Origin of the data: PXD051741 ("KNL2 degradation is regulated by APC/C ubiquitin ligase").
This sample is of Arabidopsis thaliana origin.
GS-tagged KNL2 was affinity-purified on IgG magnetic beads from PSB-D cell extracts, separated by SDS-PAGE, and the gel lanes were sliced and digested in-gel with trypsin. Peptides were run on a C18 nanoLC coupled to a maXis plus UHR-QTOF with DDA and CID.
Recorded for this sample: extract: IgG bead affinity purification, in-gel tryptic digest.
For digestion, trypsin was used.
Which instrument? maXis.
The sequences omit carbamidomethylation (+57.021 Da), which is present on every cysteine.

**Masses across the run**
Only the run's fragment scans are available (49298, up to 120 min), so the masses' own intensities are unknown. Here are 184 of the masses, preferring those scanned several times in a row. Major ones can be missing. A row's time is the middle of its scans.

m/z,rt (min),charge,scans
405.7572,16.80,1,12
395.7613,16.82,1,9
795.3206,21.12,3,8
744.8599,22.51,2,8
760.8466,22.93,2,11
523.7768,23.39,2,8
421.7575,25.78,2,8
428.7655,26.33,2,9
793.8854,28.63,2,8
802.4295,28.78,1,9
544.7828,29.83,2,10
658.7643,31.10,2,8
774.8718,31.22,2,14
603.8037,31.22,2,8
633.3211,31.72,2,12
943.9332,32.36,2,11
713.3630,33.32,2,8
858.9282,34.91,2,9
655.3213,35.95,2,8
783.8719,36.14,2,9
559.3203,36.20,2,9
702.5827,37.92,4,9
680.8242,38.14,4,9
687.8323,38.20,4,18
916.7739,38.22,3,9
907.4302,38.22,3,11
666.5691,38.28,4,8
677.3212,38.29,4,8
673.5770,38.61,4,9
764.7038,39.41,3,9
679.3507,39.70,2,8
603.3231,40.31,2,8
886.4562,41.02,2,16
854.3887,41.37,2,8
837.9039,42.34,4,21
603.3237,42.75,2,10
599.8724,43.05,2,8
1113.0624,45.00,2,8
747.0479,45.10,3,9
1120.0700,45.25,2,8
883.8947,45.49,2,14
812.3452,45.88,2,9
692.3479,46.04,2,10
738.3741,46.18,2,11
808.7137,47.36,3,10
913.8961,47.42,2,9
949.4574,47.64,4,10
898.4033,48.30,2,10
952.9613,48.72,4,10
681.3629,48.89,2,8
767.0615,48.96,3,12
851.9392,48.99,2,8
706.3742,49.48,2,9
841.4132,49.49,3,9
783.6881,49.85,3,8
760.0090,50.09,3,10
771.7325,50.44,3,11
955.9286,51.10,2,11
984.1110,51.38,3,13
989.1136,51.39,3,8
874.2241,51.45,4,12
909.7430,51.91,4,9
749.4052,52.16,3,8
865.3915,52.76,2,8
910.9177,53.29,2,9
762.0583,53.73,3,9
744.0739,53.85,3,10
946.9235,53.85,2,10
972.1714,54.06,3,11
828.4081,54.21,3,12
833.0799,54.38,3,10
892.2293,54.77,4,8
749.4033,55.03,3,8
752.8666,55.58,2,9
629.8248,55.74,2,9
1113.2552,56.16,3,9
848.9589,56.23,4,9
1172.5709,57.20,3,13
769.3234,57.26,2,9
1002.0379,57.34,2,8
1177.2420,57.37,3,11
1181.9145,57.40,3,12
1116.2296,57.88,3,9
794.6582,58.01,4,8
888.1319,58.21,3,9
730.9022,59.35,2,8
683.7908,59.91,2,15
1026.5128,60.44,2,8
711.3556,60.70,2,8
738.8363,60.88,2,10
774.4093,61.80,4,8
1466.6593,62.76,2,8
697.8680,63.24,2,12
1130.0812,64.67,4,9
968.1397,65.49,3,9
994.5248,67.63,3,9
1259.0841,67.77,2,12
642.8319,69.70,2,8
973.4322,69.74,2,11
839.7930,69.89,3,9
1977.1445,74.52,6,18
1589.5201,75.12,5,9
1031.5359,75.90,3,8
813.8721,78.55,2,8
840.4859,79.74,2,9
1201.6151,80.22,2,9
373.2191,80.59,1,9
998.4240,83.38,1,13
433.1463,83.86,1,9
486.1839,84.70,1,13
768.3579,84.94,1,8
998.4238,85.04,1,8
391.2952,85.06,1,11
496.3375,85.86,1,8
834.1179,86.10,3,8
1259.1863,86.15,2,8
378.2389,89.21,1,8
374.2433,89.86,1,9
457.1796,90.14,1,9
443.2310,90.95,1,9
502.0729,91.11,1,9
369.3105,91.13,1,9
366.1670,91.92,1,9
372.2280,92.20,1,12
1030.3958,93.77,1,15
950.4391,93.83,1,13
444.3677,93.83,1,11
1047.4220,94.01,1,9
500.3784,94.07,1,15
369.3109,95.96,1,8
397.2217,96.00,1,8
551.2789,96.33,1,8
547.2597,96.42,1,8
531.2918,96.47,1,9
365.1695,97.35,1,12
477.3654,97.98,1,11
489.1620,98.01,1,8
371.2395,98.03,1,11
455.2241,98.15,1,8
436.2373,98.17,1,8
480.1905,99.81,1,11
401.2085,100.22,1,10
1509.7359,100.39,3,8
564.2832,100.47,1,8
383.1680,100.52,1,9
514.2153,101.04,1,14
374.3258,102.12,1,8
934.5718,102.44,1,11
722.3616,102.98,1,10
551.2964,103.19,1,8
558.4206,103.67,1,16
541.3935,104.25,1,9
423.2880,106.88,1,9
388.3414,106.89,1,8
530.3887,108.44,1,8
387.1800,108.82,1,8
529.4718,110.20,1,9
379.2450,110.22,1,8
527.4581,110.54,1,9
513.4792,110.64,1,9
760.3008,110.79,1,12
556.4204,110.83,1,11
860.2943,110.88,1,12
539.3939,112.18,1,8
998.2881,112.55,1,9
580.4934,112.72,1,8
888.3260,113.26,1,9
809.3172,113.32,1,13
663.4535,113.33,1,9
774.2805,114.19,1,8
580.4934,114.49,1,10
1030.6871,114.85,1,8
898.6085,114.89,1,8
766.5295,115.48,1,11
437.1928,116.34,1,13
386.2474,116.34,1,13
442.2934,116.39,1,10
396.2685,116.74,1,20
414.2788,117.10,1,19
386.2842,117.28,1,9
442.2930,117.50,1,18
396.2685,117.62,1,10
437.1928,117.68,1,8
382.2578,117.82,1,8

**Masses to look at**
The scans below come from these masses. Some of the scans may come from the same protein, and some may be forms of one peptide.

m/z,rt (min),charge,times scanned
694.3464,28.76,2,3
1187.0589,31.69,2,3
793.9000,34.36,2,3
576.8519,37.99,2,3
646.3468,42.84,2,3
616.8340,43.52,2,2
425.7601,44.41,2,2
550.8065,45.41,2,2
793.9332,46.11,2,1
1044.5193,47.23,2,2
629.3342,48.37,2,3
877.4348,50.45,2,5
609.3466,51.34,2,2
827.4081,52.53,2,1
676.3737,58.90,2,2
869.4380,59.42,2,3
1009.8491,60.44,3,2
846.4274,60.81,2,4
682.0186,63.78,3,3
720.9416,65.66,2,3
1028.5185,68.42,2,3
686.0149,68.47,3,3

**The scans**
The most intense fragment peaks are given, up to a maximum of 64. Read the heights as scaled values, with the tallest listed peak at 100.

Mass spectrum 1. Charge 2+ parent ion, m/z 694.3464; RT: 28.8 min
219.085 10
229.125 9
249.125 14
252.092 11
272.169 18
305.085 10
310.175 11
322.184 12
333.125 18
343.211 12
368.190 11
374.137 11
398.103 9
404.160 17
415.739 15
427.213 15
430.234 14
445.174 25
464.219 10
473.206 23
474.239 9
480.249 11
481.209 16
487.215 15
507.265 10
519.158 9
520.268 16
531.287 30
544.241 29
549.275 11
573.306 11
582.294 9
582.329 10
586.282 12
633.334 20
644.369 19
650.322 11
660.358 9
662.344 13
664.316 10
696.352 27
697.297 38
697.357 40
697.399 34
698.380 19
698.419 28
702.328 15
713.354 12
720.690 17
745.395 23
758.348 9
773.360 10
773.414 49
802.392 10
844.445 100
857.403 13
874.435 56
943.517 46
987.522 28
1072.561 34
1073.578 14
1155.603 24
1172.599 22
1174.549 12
Assigned peaks: 272.169: y2, 343.211: y3, 374.137: internal PM(+15.99)E, 430.234: y4, 445.174: b4, 473.206: internal PM(+15.99)EV, 531.287: y5, 544.241: b5, 644.369: y6, 650.322: y12-NH3^2, 662.344: parent-CH4SO^2, 773.414: y7, 844.445: y8, 857.403: b8, 943.517: y9, 1072.561: y10
Rank 1: APM(+15.99)EVAEITSAPR [99%]

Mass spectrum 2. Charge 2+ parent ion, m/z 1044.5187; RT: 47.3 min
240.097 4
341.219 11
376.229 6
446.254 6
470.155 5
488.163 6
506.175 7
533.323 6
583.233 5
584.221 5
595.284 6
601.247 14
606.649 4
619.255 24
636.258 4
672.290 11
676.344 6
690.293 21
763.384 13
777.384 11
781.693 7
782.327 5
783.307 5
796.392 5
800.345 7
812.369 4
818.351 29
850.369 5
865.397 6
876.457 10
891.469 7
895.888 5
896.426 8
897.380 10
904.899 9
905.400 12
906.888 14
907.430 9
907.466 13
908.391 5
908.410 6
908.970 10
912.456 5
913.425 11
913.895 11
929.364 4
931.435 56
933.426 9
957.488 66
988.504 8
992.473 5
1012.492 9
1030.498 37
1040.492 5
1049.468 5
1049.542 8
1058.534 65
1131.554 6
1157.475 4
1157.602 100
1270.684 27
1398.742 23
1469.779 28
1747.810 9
Assigned peaks: 341.219: y3, 488.163: b5-H2O, 506.175: b5, 601.247: b6-H2O, 619.255: b6, 690.293: b7, 800.345: b8-H2O, 818.351: b8, 913.425: b9-H2O, 931.435: b9, 957.488: y9, 1012.492: b10-H2O, 1030.498: b10, 1058.534: y10, 1131.554: b11, 1157.602: y11, 1270.684: y12, 1398.742: y13, 1469.779: y14, 1747.810: b17
Rank 1: DDSSTLAQIVTPTTTTDPPK [90%]

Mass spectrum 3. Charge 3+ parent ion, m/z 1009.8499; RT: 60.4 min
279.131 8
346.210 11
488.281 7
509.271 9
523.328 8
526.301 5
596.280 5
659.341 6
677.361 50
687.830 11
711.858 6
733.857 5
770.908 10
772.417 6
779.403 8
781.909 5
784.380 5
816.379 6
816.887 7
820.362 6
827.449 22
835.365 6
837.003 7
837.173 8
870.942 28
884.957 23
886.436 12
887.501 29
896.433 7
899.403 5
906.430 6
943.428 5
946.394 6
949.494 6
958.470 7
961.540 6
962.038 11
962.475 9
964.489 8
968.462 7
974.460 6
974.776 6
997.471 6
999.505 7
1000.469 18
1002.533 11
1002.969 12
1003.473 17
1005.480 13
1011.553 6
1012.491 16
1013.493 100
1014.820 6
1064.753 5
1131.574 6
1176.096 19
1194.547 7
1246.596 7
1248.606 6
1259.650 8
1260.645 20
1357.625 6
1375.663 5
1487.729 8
Assigned peaks: 346.210: y3, 509.271: y4, 677.361: y6, 687.830: y12^2, 770.908: b14^2, 827.449: b15^2, 884.957: y16^2, 886.436: b8, 887.501: y8, 1002.533: y9, 1131.574: y10, 1176.096: b21^2, 1246.596: y11, 1259.650: b11, 1357.625: y12-NH3, 1487.729: y13
Rank 1: SISNSHFLPLYPALIQDEDPIPAYAQK [90%]

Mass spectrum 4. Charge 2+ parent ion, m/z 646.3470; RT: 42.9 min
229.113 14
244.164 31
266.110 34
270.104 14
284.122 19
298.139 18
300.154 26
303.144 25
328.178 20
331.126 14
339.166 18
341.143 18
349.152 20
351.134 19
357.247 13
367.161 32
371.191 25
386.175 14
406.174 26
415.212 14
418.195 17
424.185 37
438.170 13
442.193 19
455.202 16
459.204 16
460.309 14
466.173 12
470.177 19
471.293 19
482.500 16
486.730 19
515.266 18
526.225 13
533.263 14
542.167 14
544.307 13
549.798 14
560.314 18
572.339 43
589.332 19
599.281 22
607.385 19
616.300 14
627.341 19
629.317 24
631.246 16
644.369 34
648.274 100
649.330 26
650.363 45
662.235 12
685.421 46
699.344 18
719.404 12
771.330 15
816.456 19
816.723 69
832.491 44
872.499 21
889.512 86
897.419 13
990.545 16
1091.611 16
Assigned peaks: 244.164: y2, 284.122: b3-H2O, 357.247: y3, 442.193: b5-H2O, 471.293: y4, 572.339: y5, 685.421: y6, 832.491: y7, 872.499: y8-NH3, 889.512: y8, 990.545: y9, 1091.611: y10
Rank 1: EATTGFLTNLPK [99%]

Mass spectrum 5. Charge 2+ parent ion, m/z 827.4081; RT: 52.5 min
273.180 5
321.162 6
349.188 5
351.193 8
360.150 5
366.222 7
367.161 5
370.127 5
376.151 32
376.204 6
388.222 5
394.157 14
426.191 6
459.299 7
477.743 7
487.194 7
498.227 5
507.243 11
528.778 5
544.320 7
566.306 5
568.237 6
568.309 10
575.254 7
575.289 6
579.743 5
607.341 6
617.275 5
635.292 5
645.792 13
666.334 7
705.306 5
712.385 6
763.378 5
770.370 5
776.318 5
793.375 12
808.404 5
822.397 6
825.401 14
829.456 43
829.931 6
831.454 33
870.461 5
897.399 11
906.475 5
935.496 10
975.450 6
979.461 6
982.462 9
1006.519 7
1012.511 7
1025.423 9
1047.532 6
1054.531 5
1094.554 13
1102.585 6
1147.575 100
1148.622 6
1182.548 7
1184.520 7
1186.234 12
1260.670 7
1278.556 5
Assigned peaks: 376.151: b3-H2O, 394.157: b3, 507.243: b4, 822.397: y6, 935.496: y7, 1147.575: y9, 1260.670: y10
Rank 1: ETYLPDLNEIYQR [90%]

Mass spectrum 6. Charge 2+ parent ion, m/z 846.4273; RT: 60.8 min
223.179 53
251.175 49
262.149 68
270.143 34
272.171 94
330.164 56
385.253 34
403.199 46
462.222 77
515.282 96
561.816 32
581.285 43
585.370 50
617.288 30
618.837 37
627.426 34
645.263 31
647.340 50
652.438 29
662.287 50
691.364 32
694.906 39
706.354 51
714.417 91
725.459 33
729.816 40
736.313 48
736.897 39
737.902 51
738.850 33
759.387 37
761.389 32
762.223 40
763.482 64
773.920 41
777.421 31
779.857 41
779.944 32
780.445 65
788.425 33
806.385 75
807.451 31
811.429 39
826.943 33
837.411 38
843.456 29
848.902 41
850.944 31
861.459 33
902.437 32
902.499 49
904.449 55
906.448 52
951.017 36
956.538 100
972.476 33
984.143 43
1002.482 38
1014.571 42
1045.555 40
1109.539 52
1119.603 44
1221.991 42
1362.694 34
Assigned peaks: 272.171: y2, 330.164: b3, 385.253: y3, 585.370: y5, 714.417: y6, 736.313: b6, 843.456: y7, 956.538: y8, 1119.603: y9, 1362.694: y11
Rank 1: SELDQYLEESLIPR [99%]

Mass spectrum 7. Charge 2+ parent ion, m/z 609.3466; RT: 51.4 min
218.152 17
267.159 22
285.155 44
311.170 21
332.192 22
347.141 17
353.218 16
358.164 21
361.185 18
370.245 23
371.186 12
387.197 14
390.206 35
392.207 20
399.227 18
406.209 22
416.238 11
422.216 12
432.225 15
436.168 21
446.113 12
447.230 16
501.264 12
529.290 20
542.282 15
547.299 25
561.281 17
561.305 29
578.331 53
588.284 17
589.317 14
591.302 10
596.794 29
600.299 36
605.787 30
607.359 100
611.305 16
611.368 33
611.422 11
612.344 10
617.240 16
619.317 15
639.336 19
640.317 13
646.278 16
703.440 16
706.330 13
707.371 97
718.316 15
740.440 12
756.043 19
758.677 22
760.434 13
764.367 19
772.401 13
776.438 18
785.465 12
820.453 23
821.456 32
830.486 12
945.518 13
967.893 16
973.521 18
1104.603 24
Assigned peaks: 218.152: y2, 285.155: b3, 332.192: y3, 361.185: internal FVN, 432.225: internal FVNA, 561.305: y5-NH3, 578.331: y5, 707.371: y6, 820.453: y7, 1104.603: y10
Rank 1: IGNLLEFVNAK [99%]

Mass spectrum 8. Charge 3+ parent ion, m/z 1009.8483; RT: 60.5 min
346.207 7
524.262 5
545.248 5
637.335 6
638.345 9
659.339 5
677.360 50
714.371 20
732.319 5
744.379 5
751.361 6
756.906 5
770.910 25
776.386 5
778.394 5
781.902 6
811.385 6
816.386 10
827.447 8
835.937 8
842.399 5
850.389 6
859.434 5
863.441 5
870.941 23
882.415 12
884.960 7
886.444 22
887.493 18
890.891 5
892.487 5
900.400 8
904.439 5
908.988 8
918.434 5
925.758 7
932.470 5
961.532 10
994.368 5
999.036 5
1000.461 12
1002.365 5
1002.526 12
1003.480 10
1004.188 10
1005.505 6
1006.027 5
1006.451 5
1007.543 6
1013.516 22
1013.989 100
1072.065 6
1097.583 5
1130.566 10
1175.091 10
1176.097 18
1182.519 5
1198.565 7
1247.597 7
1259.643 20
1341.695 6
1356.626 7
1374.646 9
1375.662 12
Same precursor as scan 3 and at about the same time. The peaks in common include scan 3's b14^2, b15^2, b21^2, y3, y6, y8, y9 and y16^2.
Assigned peaks: 346.207: y3, 638.345: internal PALIQD, 677.360: y6, 714.371: b13^2, 744.379: y13^2, 770.910: b14^2, 827.447: b15^2, 884.960: y16^2, 886.444: b8, 887.493: y8, 1002.526: y9, 1004.188: parent-NH3^3, 1013.516: b18^2, 1176.097: b21^2, 1259.643: b11, 1341.695: b24^2, 1356.626: y12-H2O, 1374.646: y12
Rank 1: SISNSHFLPLYPALIQDEDPIPAYAQK [90%]

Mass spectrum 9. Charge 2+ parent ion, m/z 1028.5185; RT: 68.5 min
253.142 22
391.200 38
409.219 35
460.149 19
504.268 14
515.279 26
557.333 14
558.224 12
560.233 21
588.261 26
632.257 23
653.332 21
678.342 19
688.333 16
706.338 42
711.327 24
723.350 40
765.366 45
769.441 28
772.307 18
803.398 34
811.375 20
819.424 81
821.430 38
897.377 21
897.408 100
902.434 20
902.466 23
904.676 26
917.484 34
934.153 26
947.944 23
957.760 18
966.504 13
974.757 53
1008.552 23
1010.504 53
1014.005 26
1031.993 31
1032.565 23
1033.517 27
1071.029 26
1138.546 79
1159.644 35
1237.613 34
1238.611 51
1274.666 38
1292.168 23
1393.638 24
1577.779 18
Assigned peaks: 391.200: b3, 409.219: y3, 678.342: a6, 688.333: b6-H2O, 706.338: b6, 723.350: y6, 819.424: b7, 897.408: y8, 1010.504: y9, 1138.546: y10, 1159.644: b10, 1237.613: y11, 1238.611: y11 isotope
Rank 1: NYISEVIVQLSSNEASFR [90%]

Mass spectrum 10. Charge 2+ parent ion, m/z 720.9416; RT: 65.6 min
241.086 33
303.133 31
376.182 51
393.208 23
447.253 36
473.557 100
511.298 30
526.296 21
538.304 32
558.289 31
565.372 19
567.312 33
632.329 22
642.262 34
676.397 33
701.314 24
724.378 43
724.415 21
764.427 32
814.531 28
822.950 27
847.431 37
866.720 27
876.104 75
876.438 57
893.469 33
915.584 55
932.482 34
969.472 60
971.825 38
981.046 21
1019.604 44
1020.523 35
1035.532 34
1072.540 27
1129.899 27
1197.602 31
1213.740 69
Assigned peaks: 526.296: b5, 814.531: y8, 915.584: y9, 1213.740: y12
Rank 1: VQANITSILAVLAK [60%]

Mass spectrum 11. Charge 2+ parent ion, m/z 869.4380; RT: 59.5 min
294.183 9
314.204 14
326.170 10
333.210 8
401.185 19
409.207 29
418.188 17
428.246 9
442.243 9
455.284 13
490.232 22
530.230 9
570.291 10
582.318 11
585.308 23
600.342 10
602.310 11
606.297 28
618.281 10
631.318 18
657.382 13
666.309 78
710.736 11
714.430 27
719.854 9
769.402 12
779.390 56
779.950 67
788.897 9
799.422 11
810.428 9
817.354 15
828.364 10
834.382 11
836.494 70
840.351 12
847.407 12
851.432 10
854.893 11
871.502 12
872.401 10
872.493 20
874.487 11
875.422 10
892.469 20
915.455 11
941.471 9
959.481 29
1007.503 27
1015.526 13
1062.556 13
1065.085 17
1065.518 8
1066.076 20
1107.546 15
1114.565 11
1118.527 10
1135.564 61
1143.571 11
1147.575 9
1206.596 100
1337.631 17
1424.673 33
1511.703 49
Assigned peaks: 294.183: y2, 314.204: b3, 409.207: y3, 585.308: b6-H2O, 666.309: y6, 779.390: y7, 892.469: y8, 941.471: b9-H2O, 959.481: b9, 1007.503: y9, 1118.527: y10-NH3, 1135.564: y10, 1206.596: y11, 1337.631: y12, 1424.673: y13, 1511.703: y14
Rank 1: LLSSMAQDLLGAEDFK [99%]

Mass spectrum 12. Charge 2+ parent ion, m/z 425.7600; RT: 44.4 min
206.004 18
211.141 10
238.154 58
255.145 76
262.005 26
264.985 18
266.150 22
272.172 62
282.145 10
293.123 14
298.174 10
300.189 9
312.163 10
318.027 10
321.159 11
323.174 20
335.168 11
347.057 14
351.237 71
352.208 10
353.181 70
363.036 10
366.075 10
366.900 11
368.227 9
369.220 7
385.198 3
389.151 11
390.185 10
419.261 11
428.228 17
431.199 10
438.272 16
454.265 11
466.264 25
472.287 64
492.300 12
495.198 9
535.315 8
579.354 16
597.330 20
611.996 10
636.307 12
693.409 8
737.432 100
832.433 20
Assigned peaks: 255.145: y2-NH3, 272.172: y2, 369.220: b4, 579.354: b6
Rank 1: ASIPLPPR [80%]

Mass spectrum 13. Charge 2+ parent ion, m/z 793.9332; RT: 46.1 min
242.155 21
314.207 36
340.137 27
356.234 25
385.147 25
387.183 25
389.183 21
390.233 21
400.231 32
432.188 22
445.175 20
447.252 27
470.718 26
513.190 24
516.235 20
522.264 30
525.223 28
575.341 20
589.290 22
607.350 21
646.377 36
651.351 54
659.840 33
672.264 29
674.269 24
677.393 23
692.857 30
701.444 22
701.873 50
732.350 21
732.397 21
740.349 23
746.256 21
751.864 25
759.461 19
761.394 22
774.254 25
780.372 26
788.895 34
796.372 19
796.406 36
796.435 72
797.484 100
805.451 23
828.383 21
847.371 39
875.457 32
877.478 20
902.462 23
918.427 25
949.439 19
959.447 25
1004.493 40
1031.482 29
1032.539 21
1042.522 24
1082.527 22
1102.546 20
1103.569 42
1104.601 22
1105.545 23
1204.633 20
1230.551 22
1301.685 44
Assigned peaks: 575.341: y5, 646.377: y6, 651.351: y12^2, 701.873: y13^2, 759.461: y7, 1082.527: b11-NH3, 1204.633: y11, 1301.685: y12
Rank 1: ALTPTSEQLASLDLK [90%]

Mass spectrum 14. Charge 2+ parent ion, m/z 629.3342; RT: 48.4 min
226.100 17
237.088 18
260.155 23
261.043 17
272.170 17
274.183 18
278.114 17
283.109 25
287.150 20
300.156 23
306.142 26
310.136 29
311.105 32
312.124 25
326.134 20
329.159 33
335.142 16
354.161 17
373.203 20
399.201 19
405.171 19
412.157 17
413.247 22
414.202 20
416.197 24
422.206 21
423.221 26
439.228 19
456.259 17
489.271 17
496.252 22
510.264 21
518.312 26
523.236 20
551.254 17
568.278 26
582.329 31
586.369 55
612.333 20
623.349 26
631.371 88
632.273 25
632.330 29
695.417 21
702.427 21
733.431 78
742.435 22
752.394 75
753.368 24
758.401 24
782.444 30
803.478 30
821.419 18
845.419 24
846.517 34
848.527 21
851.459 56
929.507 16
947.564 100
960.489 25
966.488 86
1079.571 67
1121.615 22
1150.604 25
Assigned peaks: 283.109: a2, 311.105: b2, 412.157: b3, 456.259: y4-NH3, 586.369: y5, 733.431: y6, 846.517: y7, 947.564: y8
Rank 1: M(+15.99)YTIFIGQLR [90%]

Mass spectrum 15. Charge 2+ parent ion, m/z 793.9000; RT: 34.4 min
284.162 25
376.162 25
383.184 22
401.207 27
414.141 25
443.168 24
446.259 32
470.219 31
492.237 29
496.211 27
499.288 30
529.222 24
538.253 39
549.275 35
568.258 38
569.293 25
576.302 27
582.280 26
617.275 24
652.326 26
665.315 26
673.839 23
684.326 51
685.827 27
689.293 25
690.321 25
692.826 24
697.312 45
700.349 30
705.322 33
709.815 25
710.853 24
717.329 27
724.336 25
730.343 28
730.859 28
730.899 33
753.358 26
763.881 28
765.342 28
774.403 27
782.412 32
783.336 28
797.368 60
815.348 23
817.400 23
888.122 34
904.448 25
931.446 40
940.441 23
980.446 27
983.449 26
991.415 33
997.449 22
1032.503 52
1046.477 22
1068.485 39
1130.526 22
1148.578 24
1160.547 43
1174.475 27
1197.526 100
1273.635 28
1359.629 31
Assigned peaks: 692.826: y13-H2O^2, 817.400: y8, 931.446: y9, 1032.503: y10, 1160.547: y11, 1273.635: y12
Rank 1: ALELQTNIENAGGEK [90%]

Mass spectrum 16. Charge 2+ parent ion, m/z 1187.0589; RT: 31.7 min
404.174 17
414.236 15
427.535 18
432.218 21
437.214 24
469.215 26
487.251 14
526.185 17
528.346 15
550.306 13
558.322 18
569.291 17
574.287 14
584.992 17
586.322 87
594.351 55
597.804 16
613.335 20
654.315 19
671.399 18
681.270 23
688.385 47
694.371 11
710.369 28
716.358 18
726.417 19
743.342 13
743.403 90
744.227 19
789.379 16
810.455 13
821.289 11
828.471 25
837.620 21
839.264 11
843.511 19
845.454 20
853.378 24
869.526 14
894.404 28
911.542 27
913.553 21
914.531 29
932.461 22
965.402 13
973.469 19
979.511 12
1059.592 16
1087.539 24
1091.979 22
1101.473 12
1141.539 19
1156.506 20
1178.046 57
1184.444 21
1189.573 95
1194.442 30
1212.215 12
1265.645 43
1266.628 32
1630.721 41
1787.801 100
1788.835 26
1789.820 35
Assigned peaks: 432.218: y4, 487.251: b5, 558.322: a6, 569.291: b6-NH3, 586.322: b6, 743.403: y7, 894.404: y17^2, 1087.539: y10, 1141.539: y11-NH3, 1178.046: parent-H2O^2, 1630.721: b16, 1787.801: y17
Rank 1: VVSSNVPDENSSANETPTLGEAR [60%]

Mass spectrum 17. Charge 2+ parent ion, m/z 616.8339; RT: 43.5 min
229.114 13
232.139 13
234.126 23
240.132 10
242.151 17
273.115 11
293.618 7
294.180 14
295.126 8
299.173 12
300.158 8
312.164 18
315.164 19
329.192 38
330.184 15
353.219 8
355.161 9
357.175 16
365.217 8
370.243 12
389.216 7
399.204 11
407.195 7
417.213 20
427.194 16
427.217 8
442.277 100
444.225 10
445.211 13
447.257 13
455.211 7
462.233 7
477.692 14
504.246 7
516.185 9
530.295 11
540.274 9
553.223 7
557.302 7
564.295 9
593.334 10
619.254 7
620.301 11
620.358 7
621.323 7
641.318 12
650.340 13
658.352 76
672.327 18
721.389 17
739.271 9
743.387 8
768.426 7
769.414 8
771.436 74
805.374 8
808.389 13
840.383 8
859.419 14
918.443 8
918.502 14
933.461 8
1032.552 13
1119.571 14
Assigned peaks: 232.139: y2, 312.164: y3-NH3, 315.164: b3, 329.192: y3, 427.217: internal TDIP, 442.277: y4, 444.225: b4-H2O, 445.211: b4-NH3, 462.233: b4, 540.274: y5-NH3, 557.302: y5, 641.318: y6-NH3, 658.352: y6, 771.436: y7, 918.502: y8, 1032.552: y9, 1119.571: y10
Rank 1: LSNFITDIPGR [99%]

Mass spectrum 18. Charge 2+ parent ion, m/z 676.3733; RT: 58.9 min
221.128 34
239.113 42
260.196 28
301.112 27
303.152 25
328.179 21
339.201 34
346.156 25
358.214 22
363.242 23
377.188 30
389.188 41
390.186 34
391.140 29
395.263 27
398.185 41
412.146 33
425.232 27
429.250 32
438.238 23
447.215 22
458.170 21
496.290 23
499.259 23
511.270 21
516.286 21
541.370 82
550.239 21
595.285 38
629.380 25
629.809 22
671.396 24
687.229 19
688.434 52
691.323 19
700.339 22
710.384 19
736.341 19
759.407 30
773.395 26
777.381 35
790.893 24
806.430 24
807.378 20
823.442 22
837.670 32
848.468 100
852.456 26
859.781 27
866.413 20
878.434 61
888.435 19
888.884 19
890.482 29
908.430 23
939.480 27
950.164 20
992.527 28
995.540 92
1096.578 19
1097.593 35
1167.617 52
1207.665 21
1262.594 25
Assigned peaks: 260.196: y2, 339.201: b4-H2O, 395.263: internal PALI, 429.250: internal FPAL, 541.370: y5, 688.434: y6, 848.468: y7, 908.430: b8, 995.540: y8, 1096.578: y9, 1167.617: y10
Rank 1: AIATFCFPALIK [99%]

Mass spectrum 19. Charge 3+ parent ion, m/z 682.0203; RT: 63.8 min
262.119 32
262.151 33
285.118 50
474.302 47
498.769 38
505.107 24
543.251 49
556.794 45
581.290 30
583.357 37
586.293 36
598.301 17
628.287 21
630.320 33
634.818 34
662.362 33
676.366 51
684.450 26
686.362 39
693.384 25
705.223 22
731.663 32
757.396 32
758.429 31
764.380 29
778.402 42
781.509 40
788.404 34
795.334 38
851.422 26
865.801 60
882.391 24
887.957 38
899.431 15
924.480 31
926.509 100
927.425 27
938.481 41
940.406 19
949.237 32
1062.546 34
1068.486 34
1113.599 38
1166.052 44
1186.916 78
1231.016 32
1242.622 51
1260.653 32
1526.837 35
Assigned peaks: 474.302: y4, 556.794: y9^2, 676.366: y6, 887.957: y15^2, 926.509: y8, 938.481: y16^2, 1242.622: y10-NH3
Rank 1: APTSLTDVFWHISDLSVR [90%]

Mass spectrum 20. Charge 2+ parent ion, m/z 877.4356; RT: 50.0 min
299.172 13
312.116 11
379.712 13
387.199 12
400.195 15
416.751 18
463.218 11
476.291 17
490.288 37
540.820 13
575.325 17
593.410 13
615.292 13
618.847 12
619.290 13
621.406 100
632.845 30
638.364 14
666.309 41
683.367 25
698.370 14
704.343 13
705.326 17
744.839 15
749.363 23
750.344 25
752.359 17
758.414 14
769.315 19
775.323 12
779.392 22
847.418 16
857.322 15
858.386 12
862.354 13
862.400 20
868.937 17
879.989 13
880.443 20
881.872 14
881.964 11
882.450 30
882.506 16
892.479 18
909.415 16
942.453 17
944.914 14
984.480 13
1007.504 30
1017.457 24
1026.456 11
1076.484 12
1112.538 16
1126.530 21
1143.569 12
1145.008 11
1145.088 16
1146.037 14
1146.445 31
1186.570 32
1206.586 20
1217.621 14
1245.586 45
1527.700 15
Compared with scan 11, the neutral mass is about 16.00 Da heavier. The peaks in common include scan 11's y6, y7, y8 and y9. Moved by the same mass: scan 11's y14 to 1527.700.
Assigned peaks: 666.309: y6, 779.392: y7, 862.400: b8, 892.479: y8, 1007.504: y9, 1527.700: y14
Rank 1: LLSSM(+15.99)AQDLLGAEDFK [90%]

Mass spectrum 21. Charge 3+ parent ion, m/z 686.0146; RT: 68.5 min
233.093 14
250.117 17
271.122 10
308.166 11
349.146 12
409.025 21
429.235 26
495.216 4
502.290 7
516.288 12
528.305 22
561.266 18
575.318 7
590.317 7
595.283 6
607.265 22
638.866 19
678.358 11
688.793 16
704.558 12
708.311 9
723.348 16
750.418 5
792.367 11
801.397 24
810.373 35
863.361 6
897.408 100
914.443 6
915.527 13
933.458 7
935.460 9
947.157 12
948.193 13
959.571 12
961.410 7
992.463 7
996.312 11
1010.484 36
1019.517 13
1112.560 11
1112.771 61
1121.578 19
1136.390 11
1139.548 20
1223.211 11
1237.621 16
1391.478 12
The same neutral mass as scan 9, in a different charge state and at about the same time. Shared peaks include scan 9's y6, y8, y9 and y11.
Assigned peaks: 250.117: a2, 429.235: internal ISEV, 561.266: y10-NH3^2, 607.265: b5, 723.348: y6, 792.367: y7-H2O, 810.373: y7, 897.408: y8, 992.463: y9-H2O, 1010.484: y9, 1237.621: y11
Rank 1: NYISEVIVQLSSNEASFR [90%]

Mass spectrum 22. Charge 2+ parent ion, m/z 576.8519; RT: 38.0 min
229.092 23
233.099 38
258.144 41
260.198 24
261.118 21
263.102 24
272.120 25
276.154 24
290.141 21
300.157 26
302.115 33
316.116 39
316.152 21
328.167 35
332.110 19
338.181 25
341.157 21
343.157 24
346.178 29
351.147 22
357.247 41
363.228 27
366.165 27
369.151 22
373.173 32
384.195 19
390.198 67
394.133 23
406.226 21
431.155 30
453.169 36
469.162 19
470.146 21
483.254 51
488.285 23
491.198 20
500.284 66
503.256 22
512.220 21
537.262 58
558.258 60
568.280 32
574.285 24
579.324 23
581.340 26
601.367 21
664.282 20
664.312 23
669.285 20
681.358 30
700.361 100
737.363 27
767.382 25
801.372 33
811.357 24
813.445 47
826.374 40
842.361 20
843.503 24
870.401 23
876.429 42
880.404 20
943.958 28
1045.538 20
Assigned peaks: 260.198: y2, 568.280: b5, 681.358: b6
Rank 1: STELHLLVLK [90%]

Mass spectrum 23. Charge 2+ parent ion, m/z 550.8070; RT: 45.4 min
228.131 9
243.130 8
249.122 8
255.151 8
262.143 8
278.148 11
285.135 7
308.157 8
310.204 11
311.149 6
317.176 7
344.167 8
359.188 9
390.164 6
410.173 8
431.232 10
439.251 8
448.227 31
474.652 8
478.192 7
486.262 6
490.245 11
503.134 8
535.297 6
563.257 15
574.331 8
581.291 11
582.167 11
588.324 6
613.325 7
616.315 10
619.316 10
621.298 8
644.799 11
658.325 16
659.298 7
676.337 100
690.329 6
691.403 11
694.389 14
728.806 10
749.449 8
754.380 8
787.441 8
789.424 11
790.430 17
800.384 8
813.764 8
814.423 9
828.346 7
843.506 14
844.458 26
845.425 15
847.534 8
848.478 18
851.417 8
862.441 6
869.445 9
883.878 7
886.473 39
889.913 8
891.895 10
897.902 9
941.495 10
Assigned peaks: 344.167: y2-NH3, 439.251: internal PILD, 448.227: y3, 563.257: y4, 658.325: y5-H2O, 676.337: y5, 789.424: y6, 869.445: y7-NH3, 886.473: y7
Rank 1: ITPILDSWR [99%]

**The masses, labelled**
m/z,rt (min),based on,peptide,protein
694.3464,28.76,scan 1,APM(+15.99)EVAEITSAPR,At5g47430
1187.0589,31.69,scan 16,VVSSNVPDENSSANETPTLGEAR (uncertain),"RUK, if the peptide is right"
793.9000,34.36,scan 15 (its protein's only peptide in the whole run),ALELQTNIENAGGEK,Structural maintenance of chromosomes protein (A0A178ULI7) (rests on one peptide)
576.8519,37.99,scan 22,STELHLLVLK,RUK
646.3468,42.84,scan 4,EATTGFLTNLPK,RUK
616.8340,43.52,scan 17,LSNFITDIPGR,F19K16.1
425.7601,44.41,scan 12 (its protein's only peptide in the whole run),ASIPLPPR (uncertain),"Uncharacterized protein At2g06860 (Q9ZVE3), if the peptide is right (rests on one peptide)"
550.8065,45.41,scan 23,ITPILDSWR,RUK
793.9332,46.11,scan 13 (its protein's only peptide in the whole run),ALTPTSEQLASLDLK,PAH2 (rests on one peptide)
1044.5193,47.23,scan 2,DDSSTLAQIVTPTTTTDPPK,F19K16.1
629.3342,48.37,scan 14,M(+15.99)YTIFIGQLR,XPO1
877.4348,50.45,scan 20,LLSSM(+15.99)AQDLLGAEDFK,F19K16.1
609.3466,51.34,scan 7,IGNLLEFVNAK,RUK
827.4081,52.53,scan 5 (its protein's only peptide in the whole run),ETYLPDLNEIYQR,MED15A (rests on one peptide)
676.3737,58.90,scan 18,AIATFCFPALIK,XPO1
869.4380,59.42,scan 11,LLSSMAQDLLGAEDFK,F19K16.1
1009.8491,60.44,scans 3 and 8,SISNSHFLPLYPALIQDEDPIPAYAQK,RUK
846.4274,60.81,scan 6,SELDQYLEESLIPR,F19K16.1
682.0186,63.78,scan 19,APTSLTDVFWHISDLSVR,RUK
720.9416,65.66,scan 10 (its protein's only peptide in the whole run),VQANITSILAVLAK (uncertain),"AAA+ ATPase domain-containing protein (A0A178UYB6), if the peptide is right (rests on one peptide)"
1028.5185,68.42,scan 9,NYISEVIVQLSSNEASFR,XPO1
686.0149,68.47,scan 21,NYISEVIVQLSSNEASFR,XPO1

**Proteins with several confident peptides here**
- Scans 2, 6, 11, 17 and 20: 4 peptides of F18B13.11 protein (F19K16.1, Q9S7T4). These scans cover residues 100-119, 193-203, 312-327 and 976-989 of its 1076 residues.
- Scans 3, 4, 7, 8, 19, 22 and 23: 6 peptides of Serine/threonine-protein kinase RUNKEL (RUK, F4JY37). These scans cover residues 503-520, 1071-1097, 1164-1174, 1272-1292 and 1296-1305 of its 1366 residues. Scan 16 may belong here too.
- Scans 9, 14, 18 and 21: 3 peptides of Protein EXPORTIN 1A (XPO1, Q9SMV6). These scans cover residues 95-112, 277-286 and 857-868 of its 1075 residues.